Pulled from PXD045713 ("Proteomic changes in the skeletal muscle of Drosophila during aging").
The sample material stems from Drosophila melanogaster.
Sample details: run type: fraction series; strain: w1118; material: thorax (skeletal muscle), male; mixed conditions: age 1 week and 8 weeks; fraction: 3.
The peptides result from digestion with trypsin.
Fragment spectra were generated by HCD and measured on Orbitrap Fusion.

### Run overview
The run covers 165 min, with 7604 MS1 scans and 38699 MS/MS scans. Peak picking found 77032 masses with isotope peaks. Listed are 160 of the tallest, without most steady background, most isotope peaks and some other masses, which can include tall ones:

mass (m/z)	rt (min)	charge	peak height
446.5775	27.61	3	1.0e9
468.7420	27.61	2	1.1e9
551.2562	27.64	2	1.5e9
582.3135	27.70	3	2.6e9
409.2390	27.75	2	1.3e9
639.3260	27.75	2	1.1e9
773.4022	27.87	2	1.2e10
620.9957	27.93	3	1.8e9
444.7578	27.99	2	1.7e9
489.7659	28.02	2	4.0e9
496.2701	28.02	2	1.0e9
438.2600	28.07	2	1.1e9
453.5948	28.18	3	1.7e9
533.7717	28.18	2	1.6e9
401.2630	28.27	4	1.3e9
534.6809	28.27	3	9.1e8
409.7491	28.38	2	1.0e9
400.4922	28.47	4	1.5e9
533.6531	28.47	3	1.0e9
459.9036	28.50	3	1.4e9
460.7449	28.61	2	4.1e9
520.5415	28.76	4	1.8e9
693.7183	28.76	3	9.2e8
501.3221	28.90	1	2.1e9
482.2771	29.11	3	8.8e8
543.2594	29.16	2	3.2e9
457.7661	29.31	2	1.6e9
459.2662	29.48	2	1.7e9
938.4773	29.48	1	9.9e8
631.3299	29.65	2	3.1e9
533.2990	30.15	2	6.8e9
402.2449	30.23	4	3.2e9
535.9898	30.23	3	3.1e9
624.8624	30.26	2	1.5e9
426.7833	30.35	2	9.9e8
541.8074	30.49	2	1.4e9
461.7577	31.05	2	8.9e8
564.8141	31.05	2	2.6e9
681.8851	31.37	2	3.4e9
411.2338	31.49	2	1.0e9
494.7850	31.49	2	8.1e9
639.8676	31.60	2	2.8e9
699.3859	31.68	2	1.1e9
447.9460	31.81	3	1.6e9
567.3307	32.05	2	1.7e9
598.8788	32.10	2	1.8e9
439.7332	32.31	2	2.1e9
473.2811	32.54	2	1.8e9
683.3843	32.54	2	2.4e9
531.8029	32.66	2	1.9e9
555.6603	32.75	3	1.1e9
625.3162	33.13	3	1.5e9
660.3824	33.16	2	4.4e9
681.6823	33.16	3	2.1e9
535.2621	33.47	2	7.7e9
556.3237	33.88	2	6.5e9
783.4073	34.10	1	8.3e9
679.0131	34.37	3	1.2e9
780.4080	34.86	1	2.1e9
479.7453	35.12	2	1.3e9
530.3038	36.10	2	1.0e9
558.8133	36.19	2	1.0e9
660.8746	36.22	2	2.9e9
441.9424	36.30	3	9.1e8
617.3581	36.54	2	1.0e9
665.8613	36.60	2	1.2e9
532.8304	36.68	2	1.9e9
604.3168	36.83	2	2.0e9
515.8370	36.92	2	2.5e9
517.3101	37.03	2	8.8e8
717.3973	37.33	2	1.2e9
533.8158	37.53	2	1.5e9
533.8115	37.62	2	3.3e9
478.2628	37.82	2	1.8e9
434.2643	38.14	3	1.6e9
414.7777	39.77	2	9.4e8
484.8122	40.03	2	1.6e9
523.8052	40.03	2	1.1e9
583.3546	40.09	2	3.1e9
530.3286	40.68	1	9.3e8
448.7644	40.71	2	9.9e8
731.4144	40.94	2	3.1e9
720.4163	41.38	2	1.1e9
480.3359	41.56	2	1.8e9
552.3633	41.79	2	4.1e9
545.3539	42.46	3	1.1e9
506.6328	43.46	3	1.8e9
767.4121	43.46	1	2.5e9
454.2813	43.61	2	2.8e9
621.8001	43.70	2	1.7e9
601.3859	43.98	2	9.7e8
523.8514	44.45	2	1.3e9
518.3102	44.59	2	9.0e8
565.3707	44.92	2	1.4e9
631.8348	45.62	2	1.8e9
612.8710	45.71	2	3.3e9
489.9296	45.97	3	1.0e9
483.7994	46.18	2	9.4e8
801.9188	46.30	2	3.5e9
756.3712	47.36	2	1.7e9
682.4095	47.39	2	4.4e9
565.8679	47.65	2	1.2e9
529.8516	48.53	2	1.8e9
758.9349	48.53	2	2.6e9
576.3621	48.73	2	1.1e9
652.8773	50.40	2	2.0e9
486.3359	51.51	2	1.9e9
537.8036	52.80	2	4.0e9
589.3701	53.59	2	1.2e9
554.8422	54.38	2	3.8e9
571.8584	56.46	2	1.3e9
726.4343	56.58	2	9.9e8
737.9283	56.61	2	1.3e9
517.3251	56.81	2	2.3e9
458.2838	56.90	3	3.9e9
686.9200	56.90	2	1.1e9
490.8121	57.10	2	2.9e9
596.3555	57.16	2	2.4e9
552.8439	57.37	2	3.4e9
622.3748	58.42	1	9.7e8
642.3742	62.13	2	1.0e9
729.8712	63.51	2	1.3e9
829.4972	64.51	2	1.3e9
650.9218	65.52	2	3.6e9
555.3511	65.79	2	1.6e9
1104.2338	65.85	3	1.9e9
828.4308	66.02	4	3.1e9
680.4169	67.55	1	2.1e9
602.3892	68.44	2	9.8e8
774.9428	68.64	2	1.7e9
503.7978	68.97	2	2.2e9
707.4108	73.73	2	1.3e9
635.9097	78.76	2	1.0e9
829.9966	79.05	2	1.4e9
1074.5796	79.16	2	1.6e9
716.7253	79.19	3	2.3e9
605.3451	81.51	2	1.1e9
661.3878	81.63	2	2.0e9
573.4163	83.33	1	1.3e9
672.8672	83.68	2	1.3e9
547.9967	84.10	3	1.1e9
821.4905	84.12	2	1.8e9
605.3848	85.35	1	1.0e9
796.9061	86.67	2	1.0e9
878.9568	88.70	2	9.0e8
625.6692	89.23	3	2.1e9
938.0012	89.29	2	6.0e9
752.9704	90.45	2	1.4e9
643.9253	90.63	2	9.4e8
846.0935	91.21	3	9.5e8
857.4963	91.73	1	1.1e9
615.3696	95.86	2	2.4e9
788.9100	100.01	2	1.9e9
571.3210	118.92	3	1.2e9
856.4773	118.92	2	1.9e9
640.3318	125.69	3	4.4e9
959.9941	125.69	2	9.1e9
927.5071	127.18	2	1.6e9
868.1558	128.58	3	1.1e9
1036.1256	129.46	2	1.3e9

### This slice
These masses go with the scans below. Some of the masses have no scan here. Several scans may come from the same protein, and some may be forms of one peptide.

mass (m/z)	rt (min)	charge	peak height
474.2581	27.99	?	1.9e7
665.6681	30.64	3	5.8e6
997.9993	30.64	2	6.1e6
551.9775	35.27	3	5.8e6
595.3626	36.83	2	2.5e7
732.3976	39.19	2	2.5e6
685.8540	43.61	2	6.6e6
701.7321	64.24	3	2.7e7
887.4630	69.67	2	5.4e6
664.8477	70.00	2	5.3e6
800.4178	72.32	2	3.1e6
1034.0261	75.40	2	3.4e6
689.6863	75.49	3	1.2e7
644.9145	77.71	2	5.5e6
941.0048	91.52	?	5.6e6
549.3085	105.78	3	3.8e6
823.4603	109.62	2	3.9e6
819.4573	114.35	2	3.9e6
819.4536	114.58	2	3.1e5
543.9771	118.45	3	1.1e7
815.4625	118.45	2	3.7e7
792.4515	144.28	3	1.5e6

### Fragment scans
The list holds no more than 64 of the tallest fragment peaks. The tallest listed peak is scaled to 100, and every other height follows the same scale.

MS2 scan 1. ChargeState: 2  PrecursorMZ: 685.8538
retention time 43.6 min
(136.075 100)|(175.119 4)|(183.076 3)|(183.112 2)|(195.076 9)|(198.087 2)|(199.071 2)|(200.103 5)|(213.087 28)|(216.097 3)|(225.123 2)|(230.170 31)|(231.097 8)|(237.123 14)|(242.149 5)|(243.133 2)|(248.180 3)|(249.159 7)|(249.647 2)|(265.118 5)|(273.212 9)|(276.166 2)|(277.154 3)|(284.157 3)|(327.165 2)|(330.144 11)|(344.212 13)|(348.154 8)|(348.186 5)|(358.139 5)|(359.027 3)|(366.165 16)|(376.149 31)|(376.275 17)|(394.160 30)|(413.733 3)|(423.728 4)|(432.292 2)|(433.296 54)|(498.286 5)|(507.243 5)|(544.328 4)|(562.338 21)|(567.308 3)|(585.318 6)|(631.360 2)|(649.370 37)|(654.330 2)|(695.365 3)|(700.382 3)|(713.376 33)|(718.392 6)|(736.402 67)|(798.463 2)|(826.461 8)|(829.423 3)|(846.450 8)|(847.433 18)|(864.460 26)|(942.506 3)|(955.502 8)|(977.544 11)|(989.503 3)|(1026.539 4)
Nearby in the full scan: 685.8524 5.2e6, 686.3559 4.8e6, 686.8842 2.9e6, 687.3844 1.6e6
Candidate: (+42.01)-STYLQSSEGK(+229.16)
How sure: 0.99
Could also be: -
Assignments:
immonium Y: 136.08
internal-QS-H2O: 198.09
b2-H2O+: 213.09
internal-QS: 216.10
cleaved tag: 230.17
b2+: 231.10
internal-TY-CO: 237.12
internal-LQ: 242.15
internal-YL-CO: 249.16
internal-TY: 265.12
internal-YL: 277.15
a3+: 366.17
b3-H2O+: 376.15
y1+: 376.28
b3+: 394.16
y6-H2O++: 423.73
y2+: 433.30
b4+: 507.24
y3-H2O+: 544.33
y3+: 562.34
y4-H2O+: 631.36
y4+: 649.37
y5-H2O+: 718.39
y5+: 736.40
y6-H2O+: 846.45
y6-NH3+: 847.43
y6+: 864.46
y7+: 977.54

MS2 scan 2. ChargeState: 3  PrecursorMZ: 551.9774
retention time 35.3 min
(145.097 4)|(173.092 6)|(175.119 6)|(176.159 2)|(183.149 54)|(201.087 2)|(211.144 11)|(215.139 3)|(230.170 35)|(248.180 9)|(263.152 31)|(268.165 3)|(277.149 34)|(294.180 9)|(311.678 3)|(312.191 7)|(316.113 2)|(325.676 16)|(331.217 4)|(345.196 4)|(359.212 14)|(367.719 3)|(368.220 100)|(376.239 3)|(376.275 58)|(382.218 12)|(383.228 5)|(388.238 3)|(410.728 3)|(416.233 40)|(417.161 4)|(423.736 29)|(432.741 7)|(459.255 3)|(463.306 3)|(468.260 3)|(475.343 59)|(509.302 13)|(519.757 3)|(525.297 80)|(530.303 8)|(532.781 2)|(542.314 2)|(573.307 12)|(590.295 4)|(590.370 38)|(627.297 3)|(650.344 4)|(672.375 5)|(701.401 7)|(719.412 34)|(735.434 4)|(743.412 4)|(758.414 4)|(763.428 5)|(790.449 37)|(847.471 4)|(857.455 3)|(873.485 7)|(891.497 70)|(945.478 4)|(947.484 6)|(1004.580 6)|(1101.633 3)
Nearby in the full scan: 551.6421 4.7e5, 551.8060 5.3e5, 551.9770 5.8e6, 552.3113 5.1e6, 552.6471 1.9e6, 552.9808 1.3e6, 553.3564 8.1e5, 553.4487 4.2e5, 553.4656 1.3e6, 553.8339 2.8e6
Candidate: (+229.16)-EGHPITAEDVK(+229.16)
How sure: 0.99
Could also be: -
Assignments:
internal-TA-CO: 145.10
internal-TA: 173.09
internal-PI-CO: 183.15
internal-AE: 201.09
internal-PI: 211.14
internal-IT: 215.14
cleaved tag: 230.17
b3++: 277.15
internal-PIT-H2O: 294.18
internal-PIT: 312.19
internal-AED: 316.11
b4++: 325.68
a1+: 331.22
b1+: 359.21
y1+: 376.28
b5++: 382.22
internal-PITA: 383.23
a2+: 388.24
b2+: 416.23
internal-TAED: 417.16
b6-H2O++: 423.74
b6++: 432.74
b7-H2O++: 459.26
b7++: 468.26
y2+: 475.34
a3+: 525.30
b8++: 532.78
y8-H2O++: 542.31
b9++: 590.30
y3+: 590.37
internal-PITAED: 627.30
b4+: 650.34
y4-H2O+: 701.40
y4+: 719.41
a5+: 735.43
b5+: 763.43
y5+: 790.45
y6-H2O+: 873.49
y6+: 891.50
y7+: 1004.58
y8+: 1101.63

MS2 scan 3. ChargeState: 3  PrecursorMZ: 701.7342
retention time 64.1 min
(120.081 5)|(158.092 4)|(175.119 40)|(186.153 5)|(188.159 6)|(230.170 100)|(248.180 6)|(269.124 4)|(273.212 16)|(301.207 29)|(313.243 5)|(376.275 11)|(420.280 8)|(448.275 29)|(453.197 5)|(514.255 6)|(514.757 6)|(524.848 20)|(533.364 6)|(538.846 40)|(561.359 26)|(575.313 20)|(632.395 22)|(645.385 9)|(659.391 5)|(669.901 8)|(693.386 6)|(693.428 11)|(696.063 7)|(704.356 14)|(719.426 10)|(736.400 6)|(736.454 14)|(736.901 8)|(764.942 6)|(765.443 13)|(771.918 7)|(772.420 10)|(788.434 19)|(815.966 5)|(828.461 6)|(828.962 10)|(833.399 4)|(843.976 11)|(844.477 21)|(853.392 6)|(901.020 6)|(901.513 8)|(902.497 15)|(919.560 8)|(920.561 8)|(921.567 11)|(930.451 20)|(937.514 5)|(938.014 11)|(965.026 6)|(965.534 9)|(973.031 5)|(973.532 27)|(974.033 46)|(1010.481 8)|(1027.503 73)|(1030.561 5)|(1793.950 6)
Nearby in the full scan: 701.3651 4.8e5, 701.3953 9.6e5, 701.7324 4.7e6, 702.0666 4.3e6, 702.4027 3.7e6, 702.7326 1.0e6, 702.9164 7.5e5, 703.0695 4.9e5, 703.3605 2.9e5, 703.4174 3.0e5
Candidate: (+229.16)-AFLASK(+229.16)PPEETGLER
How sure: 0.99
Could also be: -
Assignments:
immonium F: 120.08
y1-NH3+: 158.09
y1+: 175.12
cleaved tag: 230.17
a1+: 273.21
b1+: 301.21
a2+: 420.28
b2+: 448.28
internal-PPEE: 453.20
y9++: 514.26
y9++ isotope: 514.76
a3+: 533.36
b6++: 538.85
b3+: 561.36
y5+: 575.31
b4+: 632.40
precursor-NH3+++: 696.06
y6+: 704.36
b5+: 719.43
y11++: 736.40
y11++ isotope: 736.90
b10++: 764.94
y12++: 771.92
y12++ isotope: 772.42
y13++: 828.46
y13++ isotope: 828.96
y7+: 833.40
b12++: 843.98
b12++ isotope: 844.48
y8+: 930.45
y9-NH3+: 1010.48
y9+: 1027.50

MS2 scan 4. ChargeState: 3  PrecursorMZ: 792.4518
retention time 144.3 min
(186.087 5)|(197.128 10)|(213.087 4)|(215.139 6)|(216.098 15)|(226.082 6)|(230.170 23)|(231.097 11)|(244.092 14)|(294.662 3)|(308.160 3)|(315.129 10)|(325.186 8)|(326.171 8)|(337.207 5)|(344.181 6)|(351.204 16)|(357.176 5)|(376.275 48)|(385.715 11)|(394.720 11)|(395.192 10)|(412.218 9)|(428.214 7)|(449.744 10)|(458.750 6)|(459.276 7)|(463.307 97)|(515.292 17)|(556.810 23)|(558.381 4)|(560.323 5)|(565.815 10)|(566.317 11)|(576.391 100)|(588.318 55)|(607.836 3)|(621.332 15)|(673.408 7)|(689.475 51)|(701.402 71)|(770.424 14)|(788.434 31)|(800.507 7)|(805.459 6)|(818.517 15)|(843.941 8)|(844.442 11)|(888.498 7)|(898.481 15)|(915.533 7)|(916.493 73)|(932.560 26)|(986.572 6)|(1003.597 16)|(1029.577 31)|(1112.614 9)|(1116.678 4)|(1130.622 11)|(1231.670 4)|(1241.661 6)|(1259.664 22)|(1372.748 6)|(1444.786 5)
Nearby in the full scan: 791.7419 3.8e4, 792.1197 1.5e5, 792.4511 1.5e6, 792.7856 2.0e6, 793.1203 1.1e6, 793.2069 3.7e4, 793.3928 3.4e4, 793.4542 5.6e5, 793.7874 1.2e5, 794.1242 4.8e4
Candidate: (+229.16)-TQEISQLTELANEILSK(+229.16)
How sure: 0.99
Could also be: -
Assignments:
internal-AN: 186.09
internal-LT-H2O: 197.13
internal-TE-H2O: 213.09
internal-LT: 215.14
internal-SQ: 216.10
internal-NE-H2O: 226.08
cleaved tag: 230.17
internal-TE: 231.10
internal-NE: 244.09
internal-ANE: 315.13
internal-LTE-H2O: 326.17
internal-LTE: 344.18
internal-NEI: 357.18
y1+: 376.28
internal-ELAN: 428.21
b2+: 459.28
y2+: 463.31
y3-H2O+: 558.38
a3+: 560.32
y3+: 576.39
b3+: 588.32
a4+: 673.41
y4+: 689.48
b4+: 701.40
b5-H2O+: 770.42
b5+: 788.43
y5-H2O+: 800.51
y5+: 818.52
a6+: 888.50
b6-H2O+: 898.48
y6-NH3+: 915.53
b6+: 916.49
y6+: 932.56
y7-NH3+: 986.57
y7+: 1003.60
b7+: 1029.58
b8-H2O+: 1112.61
y8+: 1116.68
b8+: 1130.62
a9+: 1231.67
b9-H2O+: 1241.66
b9+: 1259.66
b10+: 1372.75

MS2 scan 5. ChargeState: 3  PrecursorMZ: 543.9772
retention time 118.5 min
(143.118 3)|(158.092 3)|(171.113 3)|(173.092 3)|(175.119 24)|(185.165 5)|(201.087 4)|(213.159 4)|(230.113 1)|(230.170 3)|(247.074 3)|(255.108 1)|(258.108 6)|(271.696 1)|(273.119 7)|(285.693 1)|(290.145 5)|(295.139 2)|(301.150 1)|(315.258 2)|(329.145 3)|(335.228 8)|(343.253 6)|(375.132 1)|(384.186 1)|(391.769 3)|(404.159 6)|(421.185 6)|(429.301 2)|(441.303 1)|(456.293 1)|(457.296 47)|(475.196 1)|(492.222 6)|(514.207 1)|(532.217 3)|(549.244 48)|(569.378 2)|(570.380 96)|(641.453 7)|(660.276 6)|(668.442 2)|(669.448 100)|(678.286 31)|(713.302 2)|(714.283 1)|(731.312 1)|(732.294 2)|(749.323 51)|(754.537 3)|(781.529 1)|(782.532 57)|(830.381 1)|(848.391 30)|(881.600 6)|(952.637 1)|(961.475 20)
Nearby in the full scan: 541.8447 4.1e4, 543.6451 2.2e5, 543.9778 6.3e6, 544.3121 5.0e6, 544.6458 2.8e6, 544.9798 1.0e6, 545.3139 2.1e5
Candidate: (+229.16)-LNIVIVAEGAMDR
How sure: 0.99
Could also be: -
Assignments:
internal-VA-CO: 143.12
y1-NH3+: 158.09
internal-VA: 171.11
internal-AE-CO: 173.09
y1+: 175.12
internal-IV-CO: 185.17
internal-AE: 201.09
internal-IV: 213.16
cleaved tag: 230.17
internal-MD: 247.07
internal-AEG: 258.11
y2-NH3+: 273.12
y2+: 290.15
a1+: 315.26
internal-AEGA: 329.15
b1+: 343.25
internal-GAMD: 375.13
y3-NH3+: 404.16
y3+: 421.19
a2+: 429.30
b2+: 457.30
y4-NH3+: 475.20
y4+: 492.22
y5-NH3+: 532.22
y5+: 549.24
b3+: 570.38
a4+: 641.45
y6-H2O+: 660.28
b4+: 669.45
y6+: 678.29
y7-H2O+: 731.31
y7-NH3+: 732.29
y7+: 749.32
a5+: 754.54
b5+: 782.53
y8-H2O+: 830.38
y8+: 848.39
b6+: 881.60
b7+: 952.64
y9+: 961.48

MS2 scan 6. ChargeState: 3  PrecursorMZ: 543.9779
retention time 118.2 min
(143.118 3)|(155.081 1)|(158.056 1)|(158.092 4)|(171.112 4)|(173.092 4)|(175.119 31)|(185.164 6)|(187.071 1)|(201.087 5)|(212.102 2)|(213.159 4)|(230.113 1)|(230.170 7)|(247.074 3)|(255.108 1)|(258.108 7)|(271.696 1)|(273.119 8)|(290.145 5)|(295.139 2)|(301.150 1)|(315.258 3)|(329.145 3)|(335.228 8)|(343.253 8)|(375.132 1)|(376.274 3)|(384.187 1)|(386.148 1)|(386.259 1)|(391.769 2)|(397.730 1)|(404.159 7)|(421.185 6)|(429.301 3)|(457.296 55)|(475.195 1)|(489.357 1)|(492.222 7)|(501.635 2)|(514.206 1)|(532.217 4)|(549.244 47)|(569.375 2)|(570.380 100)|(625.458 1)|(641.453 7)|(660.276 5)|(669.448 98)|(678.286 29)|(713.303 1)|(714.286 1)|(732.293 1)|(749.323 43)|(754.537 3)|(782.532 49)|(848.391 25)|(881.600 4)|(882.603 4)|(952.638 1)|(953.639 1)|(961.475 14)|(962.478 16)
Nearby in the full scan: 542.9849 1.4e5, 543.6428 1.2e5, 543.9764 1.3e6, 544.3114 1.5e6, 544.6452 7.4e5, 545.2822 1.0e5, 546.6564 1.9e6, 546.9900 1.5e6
Same precursor as scan 5 and at about the same time. The peaks in common include scan 5's y2+, y3+, y4+, y5+, y6+, y7+, y8+ and y9+.
Candidate: (+229.16)-LNIVIVAEGAMDR
How sure: 0.99
Could also be: -
Assignments:
internal-VA-CO: 143.12
y1-NH3+: 158.09
internal-VA: 171.11
internal-AE-CO: 173.09
y1+: 175.12
internal-IV-CO: 185.16
internal-EG: 187.07
internal-AE: 201.09
internal-IV: 213.16
cleaved tag: 230.17
internal-MD: 247.07
internal-AEG: 258.11
y2-NH3+: 273.12
y2+: 290.15
a1+: 315.26
internal-AEGA: 329.15
b1+: 343.25
internal-GAMD: 375.13
y3-NH3+: 404.16
y3+: 421.19
a2+: 429.30
b2+: 457.30
y4-NH3+: 475.20
y4+: 492.22
y5-NH3+: 532.22
y5+: 549.24
b3+: 570.38
a4+: 641.45
y6-H2O+: 660.28
b4+: 669.45
y6+: 678.29
y7-NH3+: 732.29
y7+: 749.32
a5+: 754.54
b5+: 782.53
y8+: 848.39
b6+: 881.60
b6+ isotope: 882.60
b7+: 952.64
b7+ isotope: 953.64
y9+: 961.48
y9+ isotope: 962.48

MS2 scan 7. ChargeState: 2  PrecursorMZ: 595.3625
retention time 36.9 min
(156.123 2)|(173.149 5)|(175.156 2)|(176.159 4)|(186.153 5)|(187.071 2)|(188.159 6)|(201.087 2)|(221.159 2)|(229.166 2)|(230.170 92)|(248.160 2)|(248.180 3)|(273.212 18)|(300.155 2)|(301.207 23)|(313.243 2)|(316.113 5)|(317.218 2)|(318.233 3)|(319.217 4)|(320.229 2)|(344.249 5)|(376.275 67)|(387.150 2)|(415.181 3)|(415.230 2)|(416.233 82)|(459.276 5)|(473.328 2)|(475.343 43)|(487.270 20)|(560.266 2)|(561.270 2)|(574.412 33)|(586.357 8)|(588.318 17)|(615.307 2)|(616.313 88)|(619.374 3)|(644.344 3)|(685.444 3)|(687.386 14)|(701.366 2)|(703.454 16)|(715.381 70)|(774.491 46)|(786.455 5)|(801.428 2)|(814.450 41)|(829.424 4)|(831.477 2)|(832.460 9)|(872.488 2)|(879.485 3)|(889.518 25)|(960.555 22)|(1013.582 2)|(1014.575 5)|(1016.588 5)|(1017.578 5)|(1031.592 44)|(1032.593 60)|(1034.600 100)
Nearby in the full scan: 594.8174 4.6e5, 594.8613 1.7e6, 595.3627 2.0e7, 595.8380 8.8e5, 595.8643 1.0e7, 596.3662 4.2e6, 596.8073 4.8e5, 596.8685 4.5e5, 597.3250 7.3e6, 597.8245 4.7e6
Candidate: (+229.16)-ADAEVVK(+229.16)
How sure: 0.99
Could also be: -
Assignments:
internal-DA: 187.07
internal-AE: 201.09
cleaved tag: 230.17
a1+: 273.21
internal-AEV: 300.16
b1+: 301.21
internal-DAE: 316.11
y1+: 376.28
internal-DAEV: 415.18
b2+: 416.23
a3+: 459.28
y2+: 475.34
b3+: 487.27
y3+: 574.41
precursor-H2O++: 586.36
a4+: 588.32
b4+: 616.31
y4-H2O+: 685.44
a5+: 687.39
y4+: 703.45
b5+: 715.38
y5+: 774.49
a6+: 786.46
b6+: 814.45
y6-NH3+: 872.49
y6+: 889.52

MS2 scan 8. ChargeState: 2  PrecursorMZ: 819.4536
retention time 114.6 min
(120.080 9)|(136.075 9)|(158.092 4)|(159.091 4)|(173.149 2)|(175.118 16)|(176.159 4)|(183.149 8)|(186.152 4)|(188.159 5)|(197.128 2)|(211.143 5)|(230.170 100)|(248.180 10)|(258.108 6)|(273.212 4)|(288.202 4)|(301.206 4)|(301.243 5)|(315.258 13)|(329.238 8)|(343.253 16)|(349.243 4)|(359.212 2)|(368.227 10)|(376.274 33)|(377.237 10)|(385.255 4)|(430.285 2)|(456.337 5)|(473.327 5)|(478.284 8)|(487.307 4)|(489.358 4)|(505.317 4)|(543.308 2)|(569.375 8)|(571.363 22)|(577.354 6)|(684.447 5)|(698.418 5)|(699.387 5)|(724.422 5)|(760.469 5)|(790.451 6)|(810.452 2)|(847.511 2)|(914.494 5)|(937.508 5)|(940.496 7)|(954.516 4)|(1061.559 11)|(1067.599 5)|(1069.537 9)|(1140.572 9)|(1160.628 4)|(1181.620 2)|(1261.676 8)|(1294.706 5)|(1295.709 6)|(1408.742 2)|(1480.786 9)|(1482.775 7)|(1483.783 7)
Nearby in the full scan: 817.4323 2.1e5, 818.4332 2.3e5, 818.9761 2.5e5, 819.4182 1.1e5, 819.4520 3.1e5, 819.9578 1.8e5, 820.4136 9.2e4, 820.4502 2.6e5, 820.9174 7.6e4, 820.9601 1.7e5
Candidate: (+229.16)-FTVFSEEALPLR
How sure: 0.99
Could also be: -
Assignments:
immonium F: 120.08
y1-NH3+: 158.09
y1+: 175.12
cleaved tag: 230.17
y2+: 288.20
a1+: 349.24
y3-NH3+: 368.23
b1+: 377.24
y3+: 385.26
b2+: 478.28
y5+: 569.38
b3+: 577.35
y6+: 698.42
b4+: 724.42
precursor-H2O++: 810.45
y8+: 914.49
b6+: 940.50
y9+: 1061.56
b7+: 1069.54
b8+: 1140.57
y10+: 1160.63
y11+: 1261.68

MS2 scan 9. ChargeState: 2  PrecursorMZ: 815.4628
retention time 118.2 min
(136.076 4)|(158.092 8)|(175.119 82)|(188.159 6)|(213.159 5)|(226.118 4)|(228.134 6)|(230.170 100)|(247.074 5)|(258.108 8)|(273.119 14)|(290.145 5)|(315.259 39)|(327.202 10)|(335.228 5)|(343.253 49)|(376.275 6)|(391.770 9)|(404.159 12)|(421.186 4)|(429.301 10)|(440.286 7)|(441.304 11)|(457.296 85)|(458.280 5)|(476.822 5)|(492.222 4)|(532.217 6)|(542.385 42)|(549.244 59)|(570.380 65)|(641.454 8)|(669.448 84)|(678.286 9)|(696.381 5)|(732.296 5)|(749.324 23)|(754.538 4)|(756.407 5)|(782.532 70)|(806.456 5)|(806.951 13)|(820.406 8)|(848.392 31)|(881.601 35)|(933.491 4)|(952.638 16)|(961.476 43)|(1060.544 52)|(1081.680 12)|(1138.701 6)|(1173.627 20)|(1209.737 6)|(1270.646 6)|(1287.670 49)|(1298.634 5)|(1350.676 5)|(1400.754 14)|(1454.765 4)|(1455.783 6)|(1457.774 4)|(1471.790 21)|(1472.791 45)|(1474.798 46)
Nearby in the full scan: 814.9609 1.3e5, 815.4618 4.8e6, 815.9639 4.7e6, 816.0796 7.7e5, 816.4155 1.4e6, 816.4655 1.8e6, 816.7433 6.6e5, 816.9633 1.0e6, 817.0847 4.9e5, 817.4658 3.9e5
Same neutral mass as scan 6, in a different charge state and at about the same time. The peaks in common include that scan's y2+, y3+, y4+, y5+, y6+, y7+, y8+ and y9+.
Candidate: (+229.16)-LNIVIVAEGAMDR
How sure: 0.99
Could also be: -
Assignments:
y1-NH3+: 158.09
y1+: 175.12
internal-IV: 213.16
internal-NI: 228.13
cleaved tag: 230.17
internal-MD: 247.07
internal-AEG: 258.11
y2-NH3+: 273.12
y2+: 290.15
a1+: 315.26
internal-NIV: 327.20
b1+: 343.25
y3-NH3+: 404.16
y3+: 421.19
a2+: 429.30
internal-NIVI: 440.29
b2+: 457.30
y4+: 492.22
y5-NH3+: 532.22
a3+: 542.39
y5+: 549.24
b3+: 570.38
a4+: 641.45
b4+: 669.45
y6+: 678.29
y7-NH3+: 732.30
y7+: 749.32
a5+: 754.54
b5+: 782.53
precursor-H2O++: 806.46
precursor-NH3++: 806.95
y8+: 848.39
b6+: 881.60
b7+: 952.64
y9+: 961.48
y10+: 1060.54
b8+: 1081.68
b9+: 1138.70
y11+: 1173.63
b10+: 1209.74
y12-NH3+: 1270.65
y12+: 1287.67

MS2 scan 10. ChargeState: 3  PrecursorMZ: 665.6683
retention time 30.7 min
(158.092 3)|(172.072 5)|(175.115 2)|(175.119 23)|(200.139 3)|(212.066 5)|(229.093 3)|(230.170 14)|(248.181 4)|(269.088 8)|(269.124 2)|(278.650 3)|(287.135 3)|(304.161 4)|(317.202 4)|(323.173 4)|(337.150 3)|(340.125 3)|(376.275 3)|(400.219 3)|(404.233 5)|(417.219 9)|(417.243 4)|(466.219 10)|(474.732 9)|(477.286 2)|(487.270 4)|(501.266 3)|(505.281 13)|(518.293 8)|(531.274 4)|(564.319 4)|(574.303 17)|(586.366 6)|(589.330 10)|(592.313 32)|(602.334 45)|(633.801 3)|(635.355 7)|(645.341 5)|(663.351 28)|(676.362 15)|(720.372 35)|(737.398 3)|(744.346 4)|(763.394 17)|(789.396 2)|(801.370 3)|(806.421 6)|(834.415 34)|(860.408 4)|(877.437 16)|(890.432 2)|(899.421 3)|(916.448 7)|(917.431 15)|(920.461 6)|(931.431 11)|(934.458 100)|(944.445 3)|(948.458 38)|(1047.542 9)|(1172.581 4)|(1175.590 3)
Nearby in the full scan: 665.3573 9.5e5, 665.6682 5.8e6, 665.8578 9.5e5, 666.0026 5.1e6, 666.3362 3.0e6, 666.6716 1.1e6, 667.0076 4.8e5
Candidate: (+229.16)-SSTSAGNNIGNSSATLER
How sure: 0.99
Could also be: -
Assignments:
y1-NH3+: 158.09
internal-GN: 172.07
y1+: 175.12
internal-NN: 229.09
cleaved tag: 230.17
y2-NH3+: 287.14
y2+: 304.16
b1+: 317.20
y3-NH3+: 400.22
b2+: 404.23
y3+: 417.24
a3+: 477.29
b3-H2O+: 487.27
y4-NH3+: 501.27
b3+: 505.28
y4+: 518.29
a4+: 564.32
b4-H2O+: 574.30
y5+: 589.33
b4+: 592.31
a5+: 635.36
b5-H2O+: 645.34
b5+: 663.35
y6+: 676.36
b6+: 720.37
y7+: 763.39
a7+: 806.42
b7+: 834.42
y8-NH3+: 860.41
y8+: 877.44
y9-H2O+: 916.45
y9-NH3+: 917.43
a8+: 920.46
b8-NH3+: 931.43
y9+: 934.46
b8+: 948.46
y10+: 1047.54

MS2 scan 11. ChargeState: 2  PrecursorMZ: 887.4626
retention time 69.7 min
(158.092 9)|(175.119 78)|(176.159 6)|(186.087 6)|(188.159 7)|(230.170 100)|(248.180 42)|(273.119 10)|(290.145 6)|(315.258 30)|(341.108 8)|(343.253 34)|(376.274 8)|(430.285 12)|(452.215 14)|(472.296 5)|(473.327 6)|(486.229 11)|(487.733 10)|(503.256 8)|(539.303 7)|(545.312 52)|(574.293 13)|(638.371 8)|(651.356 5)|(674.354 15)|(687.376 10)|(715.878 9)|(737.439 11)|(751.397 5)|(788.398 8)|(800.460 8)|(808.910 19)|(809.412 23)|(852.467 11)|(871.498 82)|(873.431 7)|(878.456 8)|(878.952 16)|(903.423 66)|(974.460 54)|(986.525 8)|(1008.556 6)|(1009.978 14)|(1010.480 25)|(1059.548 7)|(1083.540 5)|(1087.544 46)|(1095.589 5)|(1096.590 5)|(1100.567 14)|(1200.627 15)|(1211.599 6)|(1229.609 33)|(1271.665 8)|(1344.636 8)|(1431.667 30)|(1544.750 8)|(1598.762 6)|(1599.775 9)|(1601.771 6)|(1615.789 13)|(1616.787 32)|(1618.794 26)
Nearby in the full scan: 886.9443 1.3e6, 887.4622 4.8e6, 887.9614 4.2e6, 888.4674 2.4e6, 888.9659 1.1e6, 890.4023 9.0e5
Candidate: (+229.16)-LSDENDALLANVDR
How sure: 0.99
Could also be: -
Assignments:
y1-NH3+: 158.09
y1+: 175.12
internal-AN: 186.09
cleaved tag: 230.17
y2-NH3+: 273.12
y2+: 290.15
a1+: 315.26
b1+: 343.25
b2+: 430.29
y4-NH3+: 486.23
y4+: 503.26
b3+: 545.31
y5+: 574.29
b4+: 674.35
y6+: 687.38
b5+: 788.40
y7+: 800.46
y8+: 871.50
precursor-H2O++: 878.46
precursor-NH3++: 878.95
b6+: 903.42
b7+: 974.46
y9+: 986.53
a8+: 1059.55
y10-NH3+: 1083.54
b8+: 1087.54
y10+: 1100.57
b9+: 1200.63
y11-H2O+: 1211.60
y11+: 1229.61
b10+: 1271.67
y12+: 1344.64
y13+: 1431.67

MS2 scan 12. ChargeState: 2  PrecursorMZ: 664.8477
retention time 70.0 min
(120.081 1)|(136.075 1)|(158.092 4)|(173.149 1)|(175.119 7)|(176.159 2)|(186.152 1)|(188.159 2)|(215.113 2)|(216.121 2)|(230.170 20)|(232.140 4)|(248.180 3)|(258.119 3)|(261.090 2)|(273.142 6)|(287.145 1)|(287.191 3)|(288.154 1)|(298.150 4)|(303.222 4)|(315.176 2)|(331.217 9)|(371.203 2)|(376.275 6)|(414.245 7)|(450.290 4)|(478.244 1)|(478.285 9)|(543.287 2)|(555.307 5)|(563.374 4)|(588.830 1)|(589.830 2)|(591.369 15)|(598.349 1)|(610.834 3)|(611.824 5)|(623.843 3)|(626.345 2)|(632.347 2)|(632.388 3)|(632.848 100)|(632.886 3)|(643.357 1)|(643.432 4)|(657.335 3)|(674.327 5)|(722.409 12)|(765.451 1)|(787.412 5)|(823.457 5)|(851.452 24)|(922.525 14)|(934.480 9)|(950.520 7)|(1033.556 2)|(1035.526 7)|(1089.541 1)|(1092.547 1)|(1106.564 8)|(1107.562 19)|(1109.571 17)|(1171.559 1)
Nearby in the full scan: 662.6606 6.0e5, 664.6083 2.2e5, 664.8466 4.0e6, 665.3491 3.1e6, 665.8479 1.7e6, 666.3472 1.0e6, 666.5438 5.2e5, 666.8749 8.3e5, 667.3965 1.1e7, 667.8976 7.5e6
Candidate: (+229.16)-TFIMEVM(+15.99)GR
How sure: 0.99
Could also be: -
Assignments:
immonium F: 120.08
y1-NH3+: 158.09
y1+: 175.12
y2-NH3+: 215.11
cleaved tag: 230.17
y2+: 232.14
a1+: 303.22
y3-CH4SO+: 315.18
b1+: 331.22
y4-CH4SO+: 414.25
a2+: 450.29
y4+: 478.24
b2+: 478.29
y5-CH4SO+: 543.29
a3+: 563.37
b3+: 591.37
precursor-CH4SO++: 632.85
y6-CH4SO+: 674.33
b4+: 722.41
y7-CH4SO+: 787.41
a5+: 823.46
b5+: 851.45
a6+: 922.53
y8-CH4SO+: 934.48
b6+: 950.52
b7-CH4SO+: 1033.56

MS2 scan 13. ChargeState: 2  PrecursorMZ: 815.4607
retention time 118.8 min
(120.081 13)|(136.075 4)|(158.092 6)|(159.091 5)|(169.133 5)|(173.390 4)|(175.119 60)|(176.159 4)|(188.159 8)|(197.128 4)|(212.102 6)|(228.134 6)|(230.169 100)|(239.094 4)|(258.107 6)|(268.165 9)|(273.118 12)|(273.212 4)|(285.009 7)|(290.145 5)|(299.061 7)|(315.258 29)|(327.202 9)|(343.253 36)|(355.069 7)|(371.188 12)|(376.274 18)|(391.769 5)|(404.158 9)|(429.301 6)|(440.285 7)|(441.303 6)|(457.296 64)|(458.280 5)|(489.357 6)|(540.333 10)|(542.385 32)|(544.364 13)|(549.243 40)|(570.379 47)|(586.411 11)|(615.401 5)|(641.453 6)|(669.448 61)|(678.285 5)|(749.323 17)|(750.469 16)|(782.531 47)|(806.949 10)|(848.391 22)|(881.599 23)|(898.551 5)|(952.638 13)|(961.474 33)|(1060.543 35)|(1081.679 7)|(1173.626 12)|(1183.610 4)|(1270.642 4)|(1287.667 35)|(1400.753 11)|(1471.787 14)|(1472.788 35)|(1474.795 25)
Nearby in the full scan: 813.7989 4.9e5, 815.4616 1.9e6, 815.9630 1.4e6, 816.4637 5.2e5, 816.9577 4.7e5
Same neutral mass as scan 5, at another charge and at about the same time. The peaks in common include scan 5's b7+, y1+, y2+, y5+, y6+, y7+, y8+ and y9+.
Candidate: (+229.16)-LNIVIVAEGAMDR
How sure: 0.99
Could also be: -
Assignments:
y1-NH3+: 158.09
y1+: 175.12
internal-NI: 228.13
cleaved tag: 230.17
internal-AEG: 258.11
y2-NH3+: 273.12
y2+: 290.15
a1+: 315.26
internal-NIV: 327.20
b1+: 343.25
y3-NH3+: 404.16
a2+: 429.30
internal-NIVI: 440.29
b2+: 457.30
a3+: 542.39
y5+: 549.24
b3+: 570.38
a4+: 641.45
b4+: 669.45
y6+: 678.29
y7+: 749.32
b5+: 782.53
precursor-NH3++: 806.95
y8+: 848.39
b6+: 881.60
b7+: 952.64
y9+: 961.47
y10+: 1060.54
b8+: 1081.68
y11+: 1173.63
y12-NH3+: 1270.64
y12+: 1287.67

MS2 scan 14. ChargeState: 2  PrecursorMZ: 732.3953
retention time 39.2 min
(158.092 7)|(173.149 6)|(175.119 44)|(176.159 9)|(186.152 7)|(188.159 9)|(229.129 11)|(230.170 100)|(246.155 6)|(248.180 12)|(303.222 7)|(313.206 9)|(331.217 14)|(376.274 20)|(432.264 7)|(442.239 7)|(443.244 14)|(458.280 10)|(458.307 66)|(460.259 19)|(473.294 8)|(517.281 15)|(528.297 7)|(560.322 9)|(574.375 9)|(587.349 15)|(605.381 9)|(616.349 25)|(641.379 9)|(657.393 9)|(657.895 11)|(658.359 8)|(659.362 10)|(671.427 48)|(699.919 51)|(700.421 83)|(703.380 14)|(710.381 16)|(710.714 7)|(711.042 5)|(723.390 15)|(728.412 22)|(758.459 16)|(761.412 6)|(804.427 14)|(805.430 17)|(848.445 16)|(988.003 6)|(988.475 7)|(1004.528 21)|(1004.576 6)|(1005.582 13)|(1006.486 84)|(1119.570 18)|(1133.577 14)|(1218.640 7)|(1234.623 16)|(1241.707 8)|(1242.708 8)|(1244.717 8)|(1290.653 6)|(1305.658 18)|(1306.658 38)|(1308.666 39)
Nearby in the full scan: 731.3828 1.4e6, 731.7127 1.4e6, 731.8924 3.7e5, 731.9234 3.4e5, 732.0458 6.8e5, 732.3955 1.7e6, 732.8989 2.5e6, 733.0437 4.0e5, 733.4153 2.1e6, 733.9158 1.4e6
Candidate: (+229.16)-TEGVSTSDIVAR
How sure: 0.99
Could also be: -
Assignments:
y1-NH3+: 158.09
y1+: 175.12
y2-NH3+: 229.13
cleaved tag: 230.17
y2+: 246.16
a1+: 303.22
b1+: 331.22
a2+: 432.26
y4+: 458.31
b2+: 460.26
b3+: 517.28
b4+: 616.35
b5+: 703.38
precursor-H2O++: 723.39
y7+: 761.41
b6+: 804.43
y8+: 848.45
b8-H2O+: 988.48
y10+: 1004.53
b8+: 1006.49
b9+: 1119.57
y11+: 1133.58
b10+: 1218.64

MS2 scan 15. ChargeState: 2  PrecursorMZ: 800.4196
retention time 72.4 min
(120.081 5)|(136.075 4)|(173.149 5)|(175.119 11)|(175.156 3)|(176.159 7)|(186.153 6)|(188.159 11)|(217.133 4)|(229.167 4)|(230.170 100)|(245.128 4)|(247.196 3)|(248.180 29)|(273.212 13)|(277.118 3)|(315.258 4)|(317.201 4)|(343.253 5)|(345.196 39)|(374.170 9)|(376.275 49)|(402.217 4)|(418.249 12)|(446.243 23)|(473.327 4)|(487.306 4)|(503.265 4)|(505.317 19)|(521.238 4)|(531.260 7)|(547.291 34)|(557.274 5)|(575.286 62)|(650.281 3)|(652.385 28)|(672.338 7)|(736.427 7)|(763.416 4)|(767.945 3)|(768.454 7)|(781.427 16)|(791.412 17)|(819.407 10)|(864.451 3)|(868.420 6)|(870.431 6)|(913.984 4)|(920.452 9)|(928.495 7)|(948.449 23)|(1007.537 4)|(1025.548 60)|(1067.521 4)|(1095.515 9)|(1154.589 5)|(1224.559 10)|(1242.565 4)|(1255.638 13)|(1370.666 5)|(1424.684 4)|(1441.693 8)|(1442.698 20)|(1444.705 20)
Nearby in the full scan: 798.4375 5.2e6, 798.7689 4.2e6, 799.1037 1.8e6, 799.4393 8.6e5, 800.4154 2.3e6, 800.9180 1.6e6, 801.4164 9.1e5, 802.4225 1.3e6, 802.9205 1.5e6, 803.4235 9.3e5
Candidate: (+229.16)-DTEPFEFEK(+229.16)
How sure: 0.99
Could also be: -
Assignments:
immonium F: 120.08
internal-PF-CO: 217.13
cleaved tag: 230.17
internal-PF: 245.13
internal-FE: 277.12
a1+: 317.20
b1+: 345.20
internal-EPF: 374.17
y1+: 376.28
a2+: 418.25
b2+: 446.24
y2-H2O+: 487.31
y2+: 505.32
internal-PFEF: 521.24
a3+: 547.29
b3-H2O+: 557.27
b3+: 575.29
internal-PFEFE: 650.28
y3+: 652.39
b4+: 672.34
y4-H2O+: 763.42
y4+: 781.43
precursor-H2O++: 791.41
b5+: 819.41
a6+: 920.45
y5+: 928.50
b6+: 948.45
y6-H2O+: 1007.54
y6+: 1025.55
a7+: 1067.52
b7+: 1095.52
y7+: 1154.59
b8+: 1224.56
y8+: 1255.64

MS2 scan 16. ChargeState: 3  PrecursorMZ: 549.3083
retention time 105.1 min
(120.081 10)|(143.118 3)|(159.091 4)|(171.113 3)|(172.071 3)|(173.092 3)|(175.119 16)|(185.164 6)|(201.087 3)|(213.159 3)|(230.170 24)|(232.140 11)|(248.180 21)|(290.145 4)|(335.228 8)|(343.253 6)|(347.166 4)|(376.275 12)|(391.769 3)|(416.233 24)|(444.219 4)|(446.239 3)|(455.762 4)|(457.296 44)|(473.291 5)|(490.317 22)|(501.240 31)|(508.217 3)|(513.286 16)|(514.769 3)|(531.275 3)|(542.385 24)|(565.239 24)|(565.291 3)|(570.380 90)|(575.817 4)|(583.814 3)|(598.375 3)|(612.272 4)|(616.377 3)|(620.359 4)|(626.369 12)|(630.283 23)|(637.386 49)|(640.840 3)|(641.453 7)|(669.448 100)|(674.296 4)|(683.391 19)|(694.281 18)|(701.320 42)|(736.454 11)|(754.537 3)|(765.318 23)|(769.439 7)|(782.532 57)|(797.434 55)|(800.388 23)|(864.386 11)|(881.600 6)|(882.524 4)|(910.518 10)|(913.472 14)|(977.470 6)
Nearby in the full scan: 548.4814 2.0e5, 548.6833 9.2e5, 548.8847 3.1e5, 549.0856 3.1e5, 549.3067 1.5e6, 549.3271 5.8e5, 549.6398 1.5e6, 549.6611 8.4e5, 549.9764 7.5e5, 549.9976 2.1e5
Against scan 6, the neutral mass is about 15.99 Da heavier. Recurring here: that scan's b1+, b2+, b3+, b4+, b5+, b6+, y1+ and y2+. Shifted by that mass: that scan's y4+ to 508.22, y5+ to 565.24, y6+ to 694.28, y7+ to 765.32, y8+ to 864.39.
Candidate: (+229.16)-LNIVIVAEGAM(+15.99)DR
How sure: 0.99
Could also be: -
Assignments:
internal-VA-CO: 143.12
internal-VA: 171.11
internal-AE-CO: 173.09
y1+: 175.12
internal-IV-CO: 185.16
internal-AE: 201.09
internal-IV: 213.16
cleaved tag: 230.17
y2+: 290.15
b1+: 343.25
y4-CH4SO+: 444.22
b2+: 457.30
y5-CH4SO+: 501.24
y4+: 508.22
a3+: 542.39
y5+: 565.24
b3+: 570.38
y6-CH4SO+: 630.28
a4+: 641.45
b4+: 669.45
y6+: 694.28
y7-CH4SO+: 701.32
a5+: 754.54
y7+: 765.32
b5+: 782.53
y8-CH4SO+: 800.39
y8+: 864.39
b6+: 881.60
y9-CH4SO+: 913.47
y9+: 977.47
Likely interfering peptide: (+229.16)-ADPLGNLVFNK(+229.16) (3+), giving y1+ 376.28, b2+ 416.23, y2+ 490.32, b3+ 513.29, b4+ 626.37, y3+ 637.39, b5+ 683.39, y4+ 736.45, b6+ 797.43, b7+ 910.52

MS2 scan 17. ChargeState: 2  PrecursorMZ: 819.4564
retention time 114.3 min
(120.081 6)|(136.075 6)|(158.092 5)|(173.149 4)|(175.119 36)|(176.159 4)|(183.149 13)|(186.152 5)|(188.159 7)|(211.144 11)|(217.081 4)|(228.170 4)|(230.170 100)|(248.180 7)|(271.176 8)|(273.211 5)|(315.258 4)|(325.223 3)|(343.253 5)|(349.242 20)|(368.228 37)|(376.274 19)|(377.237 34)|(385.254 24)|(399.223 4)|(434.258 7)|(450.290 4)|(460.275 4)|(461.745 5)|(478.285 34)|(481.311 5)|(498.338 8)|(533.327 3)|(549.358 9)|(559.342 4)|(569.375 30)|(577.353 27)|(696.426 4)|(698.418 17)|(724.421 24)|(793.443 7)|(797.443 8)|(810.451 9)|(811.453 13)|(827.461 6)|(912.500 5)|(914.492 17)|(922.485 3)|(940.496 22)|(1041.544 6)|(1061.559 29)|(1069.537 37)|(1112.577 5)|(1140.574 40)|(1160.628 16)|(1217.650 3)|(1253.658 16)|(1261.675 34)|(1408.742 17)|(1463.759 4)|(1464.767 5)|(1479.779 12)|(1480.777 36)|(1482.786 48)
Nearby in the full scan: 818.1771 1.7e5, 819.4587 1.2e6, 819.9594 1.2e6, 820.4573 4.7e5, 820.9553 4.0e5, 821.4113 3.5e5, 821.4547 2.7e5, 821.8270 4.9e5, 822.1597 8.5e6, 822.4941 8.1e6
Same precursor as scan 8 and at about the same time. Recurring here: scan 8's y1+, y3+, y5+, y6+, y8+, y9+, y10+ and y11+.
Candidate: (+229.16)-FTVFSEEALPLR
How sure: 0.99
Could also be: -
Assignments:
immonium F: 120.08
y1-NH3+: 158.09
y1+: 175.12
internal-LP-CO: 183.15
internal-LP: 211.14
internal-SE: 217.08
cleaved tag: 230.17
y2-NH3+: 271.18
a1+: 349.24
y3-NH3+: 368.23
b1+: 377.24
y3+: 385.25
a2+: 450.29
b2-H2O+: 460.28
b2+: 478.29
y4-NH3+: 481.31
y4+: 498.34
a3+: 549.36
b3-H2O+: 559.34
y5+: 569.38
b3+: 577.35
a4+: 696.43
y6+: 698.42
b4+: 724.42
b5-H2O+: 793.44
precursor-H2O++: 810.45
b5+: 811.45
y7+: 827.46
a6+: 912.50
y8+: 914.49
b6-H2O+: 922.49
b6+: 940.50
a7+: 1041.54
y9+: 1061.56
b7+: 1069.54
a8+: 1112.58
b8+: 1140.57
y10+: 1160.63
b9+: 1253.66
y11+: 1261.68

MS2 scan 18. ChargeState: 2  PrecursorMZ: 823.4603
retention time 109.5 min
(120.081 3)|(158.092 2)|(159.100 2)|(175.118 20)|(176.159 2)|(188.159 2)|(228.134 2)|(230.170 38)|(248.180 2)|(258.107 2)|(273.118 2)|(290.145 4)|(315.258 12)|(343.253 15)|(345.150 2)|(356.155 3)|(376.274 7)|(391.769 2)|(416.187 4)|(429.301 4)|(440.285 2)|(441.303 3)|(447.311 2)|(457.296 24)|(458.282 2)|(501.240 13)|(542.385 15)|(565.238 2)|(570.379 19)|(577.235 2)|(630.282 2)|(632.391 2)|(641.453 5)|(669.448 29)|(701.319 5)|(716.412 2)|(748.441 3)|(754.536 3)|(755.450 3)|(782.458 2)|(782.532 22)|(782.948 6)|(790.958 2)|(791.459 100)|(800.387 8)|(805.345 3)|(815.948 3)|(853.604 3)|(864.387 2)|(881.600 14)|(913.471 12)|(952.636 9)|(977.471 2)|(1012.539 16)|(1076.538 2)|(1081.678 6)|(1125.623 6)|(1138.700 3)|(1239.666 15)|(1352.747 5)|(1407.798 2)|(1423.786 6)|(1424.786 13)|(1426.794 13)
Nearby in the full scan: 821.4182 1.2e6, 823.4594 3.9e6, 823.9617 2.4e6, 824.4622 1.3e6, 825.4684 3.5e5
The same neutral mass as scan 16, at another charge, but 4 min later. Shared peaks include that scan's b4+, b5+, b6+, y1+, y2+, y5+, y8+ and y9+.
Candidate: (+229.16)-LNIVIVAEGAM(+15.99)DR
How sure: 0.99
Could also be: -
Assignments:
y1-NH3+: 158.09
y1+: 175.12
cleaved tag: 230.17
internal-AEG: 258.11
y2-NH3+: 273.12
y2+: 290.15
a1+: 315.26
b1+: 343.25
a2+: 429.30
internal-NIVI: 440.29
b2+: 457.30
y5-CH4SO+: 501.24
a3+: 542.39
y5+: 565.24
b3+: 570.38
y6-CH4SO+: 630.28
a4+: 641.45
b4+: 669.45
y7-CH4SO+: 701.32
a5+: 754.54
b5+: 782.53
precursor-CH4SO++: 791.46
y8-CH4SO+: 800.39
a6+: 853.60
y8+: 864.39
b6+: 881.60
y9-CH4SO+: 913.47
b7+: 952.64
y9+: 977.47
y10-CH4SO+: 1012.54
y10+: 1076.54
b8+: 1081.68
y11-CH4SO+: 1125.62
b9+: 1138.70
y12-CH4SO+: 1239.67
b12-CH4SO+: 1407.80

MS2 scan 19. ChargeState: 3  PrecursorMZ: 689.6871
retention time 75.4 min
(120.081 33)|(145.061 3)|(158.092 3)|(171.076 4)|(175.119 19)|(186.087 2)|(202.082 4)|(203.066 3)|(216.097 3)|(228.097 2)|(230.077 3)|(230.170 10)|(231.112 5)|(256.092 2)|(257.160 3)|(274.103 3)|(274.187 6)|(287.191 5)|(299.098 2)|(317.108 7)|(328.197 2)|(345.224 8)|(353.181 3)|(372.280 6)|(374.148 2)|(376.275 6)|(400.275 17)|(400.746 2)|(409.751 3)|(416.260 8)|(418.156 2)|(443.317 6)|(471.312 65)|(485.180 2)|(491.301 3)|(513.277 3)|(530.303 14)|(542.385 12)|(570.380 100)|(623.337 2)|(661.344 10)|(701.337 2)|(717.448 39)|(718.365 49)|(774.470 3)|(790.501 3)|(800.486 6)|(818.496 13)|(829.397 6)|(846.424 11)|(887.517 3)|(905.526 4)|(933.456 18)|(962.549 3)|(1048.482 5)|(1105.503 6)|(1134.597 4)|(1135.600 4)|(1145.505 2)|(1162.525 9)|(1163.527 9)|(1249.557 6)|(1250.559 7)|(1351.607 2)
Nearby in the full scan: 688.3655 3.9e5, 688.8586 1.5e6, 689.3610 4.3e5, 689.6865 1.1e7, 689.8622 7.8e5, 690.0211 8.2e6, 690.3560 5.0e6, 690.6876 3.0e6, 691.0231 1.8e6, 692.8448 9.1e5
Candidate: (+229.16)-GLAVFTSGGDSQGMNAAVR
How sure: 0.99
Could also be: -
Assignments:
immonium F: 120.08
internal-SG: 145.06
y1-NH3+: 158.09
y1+: 175.12
internal-QG: 186.09
internal-SGG: 202.08
internal-DS: 203.07
internal-SQ: 216.10
internal-GGD: 230.08
cleaved tag: 230.17
y2-NH3+: 257.16
y2+: 274.19
b1+: 287.19
internal-SGGD: 317.11
y3-NH3+: 328.20
y3+: 345.22
a2+: 372.28
internal-GMNA: 374.15
b2+: 400.28
y4+: 416.26
a3+: 443.32
b3+: 471.31
y5-NH3+: 513.28
y5+: 530.30
a4+: 542.39
b4+: 570.38
y6+: 661.34
y7-NH3+: 701.34
b5+: 717.45
y7+: 718.37
a6+: 790.50
b6-H2O+: 800.49
b6+: 818.50
y8-NH3+: 829.40
y8+: 846.42
b7-H2O+: 887.52
b7+: 905.53
y9+: 933.46
b8+: 962.55
y10+: 1048.48
y11+: 1105.50
b10+: 1134.60
b10+ isotope: 1135.60
y12-NH3+: 1145.51
y12+: 1162.53
y12+ isotope: 1163.53
y13+: 1249.56
y13+ isotope: 1250.56

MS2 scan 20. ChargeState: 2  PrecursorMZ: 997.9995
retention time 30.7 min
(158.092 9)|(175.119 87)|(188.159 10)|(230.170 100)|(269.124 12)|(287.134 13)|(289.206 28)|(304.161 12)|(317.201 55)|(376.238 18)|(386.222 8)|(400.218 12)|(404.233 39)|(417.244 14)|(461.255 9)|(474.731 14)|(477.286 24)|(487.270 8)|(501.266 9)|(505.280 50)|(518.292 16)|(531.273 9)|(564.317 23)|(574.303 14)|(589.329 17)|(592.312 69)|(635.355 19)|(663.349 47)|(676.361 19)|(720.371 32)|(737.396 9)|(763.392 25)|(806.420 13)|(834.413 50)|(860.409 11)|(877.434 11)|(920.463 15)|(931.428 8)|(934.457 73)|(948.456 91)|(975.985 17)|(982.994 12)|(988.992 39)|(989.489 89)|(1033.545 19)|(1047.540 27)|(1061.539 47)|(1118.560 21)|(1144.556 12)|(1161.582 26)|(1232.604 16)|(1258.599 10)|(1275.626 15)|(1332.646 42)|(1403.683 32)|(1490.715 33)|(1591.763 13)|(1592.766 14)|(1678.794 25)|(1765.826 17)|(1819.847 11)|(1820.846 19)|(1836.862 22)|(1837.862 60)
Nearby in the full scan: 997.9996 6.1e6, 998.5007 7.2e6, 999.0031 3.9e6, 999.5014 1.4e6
The same neutral mass as scan 10, in a different charge state and at about the same time. The peaks in common include scan 10's y3+, y4+, y5+, y6+, y7+, y8+, y9+ and y10+.
Candidate: (+229.16)-SSTSAGNNIGNSSATLER
How sure: 0.99
Could also be: -
Assignments:
y1-NH3+: 158.09
y1+: 175.12
cleaved tag: 230.17
y2-NH3+: 287.13
a1+: 289.21
y2+: 304.16
b1+: 317.20
a2+: 376.24
b2-H2O+: 386.22
y3-NH3+: 400.22
b2+: 404.23
y3+: 417.24
a3+: 477.29
b3-H2O+: 487.27
y4-NH3+: 501.27
b3+: 505.28
y4+: 518.29
a4+: 564.32
b4-H2O+: 574.30
y5+: 589.33
b4+: 592.31
a5+: 635.36
b5+: 663.35
y6+: 676.36
b6+: 720.37
y7+: 763.39
a7+: 806.42
b7+: 834.41
y8-NH3+: 860.41
y8+: 877.43
a8+: 920.46
b8-NH3+: 931.43
y9+: 934.46
b8+: 948.46
precursor-H2O++: 988.99
precursor-NH3++: 989.49
a9+: 1033.55
y10+: 1047.54
b9+: 1061.54
b10+: 1118.56
y11-NH3+: 1144.56
y11+: 1161.58
b11+: 1232.60
y12-NH3+: 1258.60
y12+: 1275.63
y13+: 1332.65
y14+: 1403.68
y15+: 1490.72
y16+: 1591.76
y16+ isotope: 1592.77
y17+: 1678.79

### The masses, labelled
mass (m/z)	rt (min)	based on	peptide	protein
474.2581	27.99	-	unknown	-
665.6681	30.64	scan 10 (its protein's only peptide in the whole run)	(+229.16)-SSTSAGNNIGNSSATLER	IRSp53 (rests on one peptide)
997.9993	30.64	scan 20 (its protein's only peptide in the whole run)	(+229.16)-SSTSAGNNIGNSSATLER	IRSp53 (rests on one peptide)
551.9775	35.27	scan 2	(+229.16)-EGHPITAEDVK(+229.16)	Pfk
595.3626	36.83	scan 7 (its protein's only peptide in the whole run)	(+229.16)-ADAEVVK(+229.16)	ScsbetaG (rests on one peptide)
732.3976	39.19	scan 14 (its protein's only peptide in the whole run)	(+229.16)-TEGVSTSDIVAR	Pcyt2 (rests on one peptide)
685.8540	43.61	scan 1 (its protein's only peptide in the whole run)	(+42.01)-STYLQSSEGK(+229.16)	Pym (rests on one peptide)
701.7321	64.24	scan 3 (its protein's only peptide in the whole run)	(+229.16)-AFLASK(+229.16)PPEETGLER	Timmdc1 (rests on one peptide)
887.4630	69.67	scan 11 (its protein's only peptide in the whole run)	(+229.16)-LSDENDALLANVDR	GCC185 (rests on one peptide)
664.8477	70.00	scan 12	(+229.16)-TFIMEVM(+15.99)GR	Pfk
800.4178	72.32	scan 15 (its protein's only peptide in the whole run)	(+229.16)-DTEPFEFEK(+229.16)	htk (rests on one peptide)
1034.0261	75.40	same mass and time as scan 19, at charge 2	(+229.16)-GLAVFTSGGDSQGMNAAVR	Pfk
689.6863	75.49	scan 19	(+229.16)-GLAVFTSGGDSQGMNAAVR	Pfk
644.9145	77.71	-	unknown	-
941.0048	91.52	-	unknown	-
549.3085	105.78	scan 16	(+229.16)-LNIVIVAEGAM(+15.99)DR	Pfk
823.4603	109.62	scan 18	(+229.16)-LNIVIVAEGAM(+15.99)DR	Pfk
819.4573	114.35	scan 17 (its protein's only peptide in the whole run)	(+229.16)-FTVFSEEALPLR	LP22879p (Q6NLM7) (rests on one peptide)
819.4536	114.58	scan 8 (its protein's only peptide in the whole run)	(+229.16)-FTVFSEEALPLR	LP22879p (Q6NLM7) (rests on one peptide)
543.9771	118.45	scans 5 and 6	(+229.16)-LNIVIVAEGAMDR	Pfk
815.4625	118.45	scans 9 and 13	(+229.16)-LNIVIVAEGAMDR	Pfk
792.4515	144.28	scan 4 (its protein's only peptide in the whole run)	(+229.16)-TQEISQLTELANEILSK(+229.16)	holn1 (rests on one peptide)

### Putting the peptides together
- Scans 2, 5, 6, 9, 12, 13, 16, 18 and 19: 4 peptides of ATP-dependent 6-phosphofructokinase (Pfk, P52034). These scans cover residues 19-37, 204-212 and 259-282 of its 788 residues.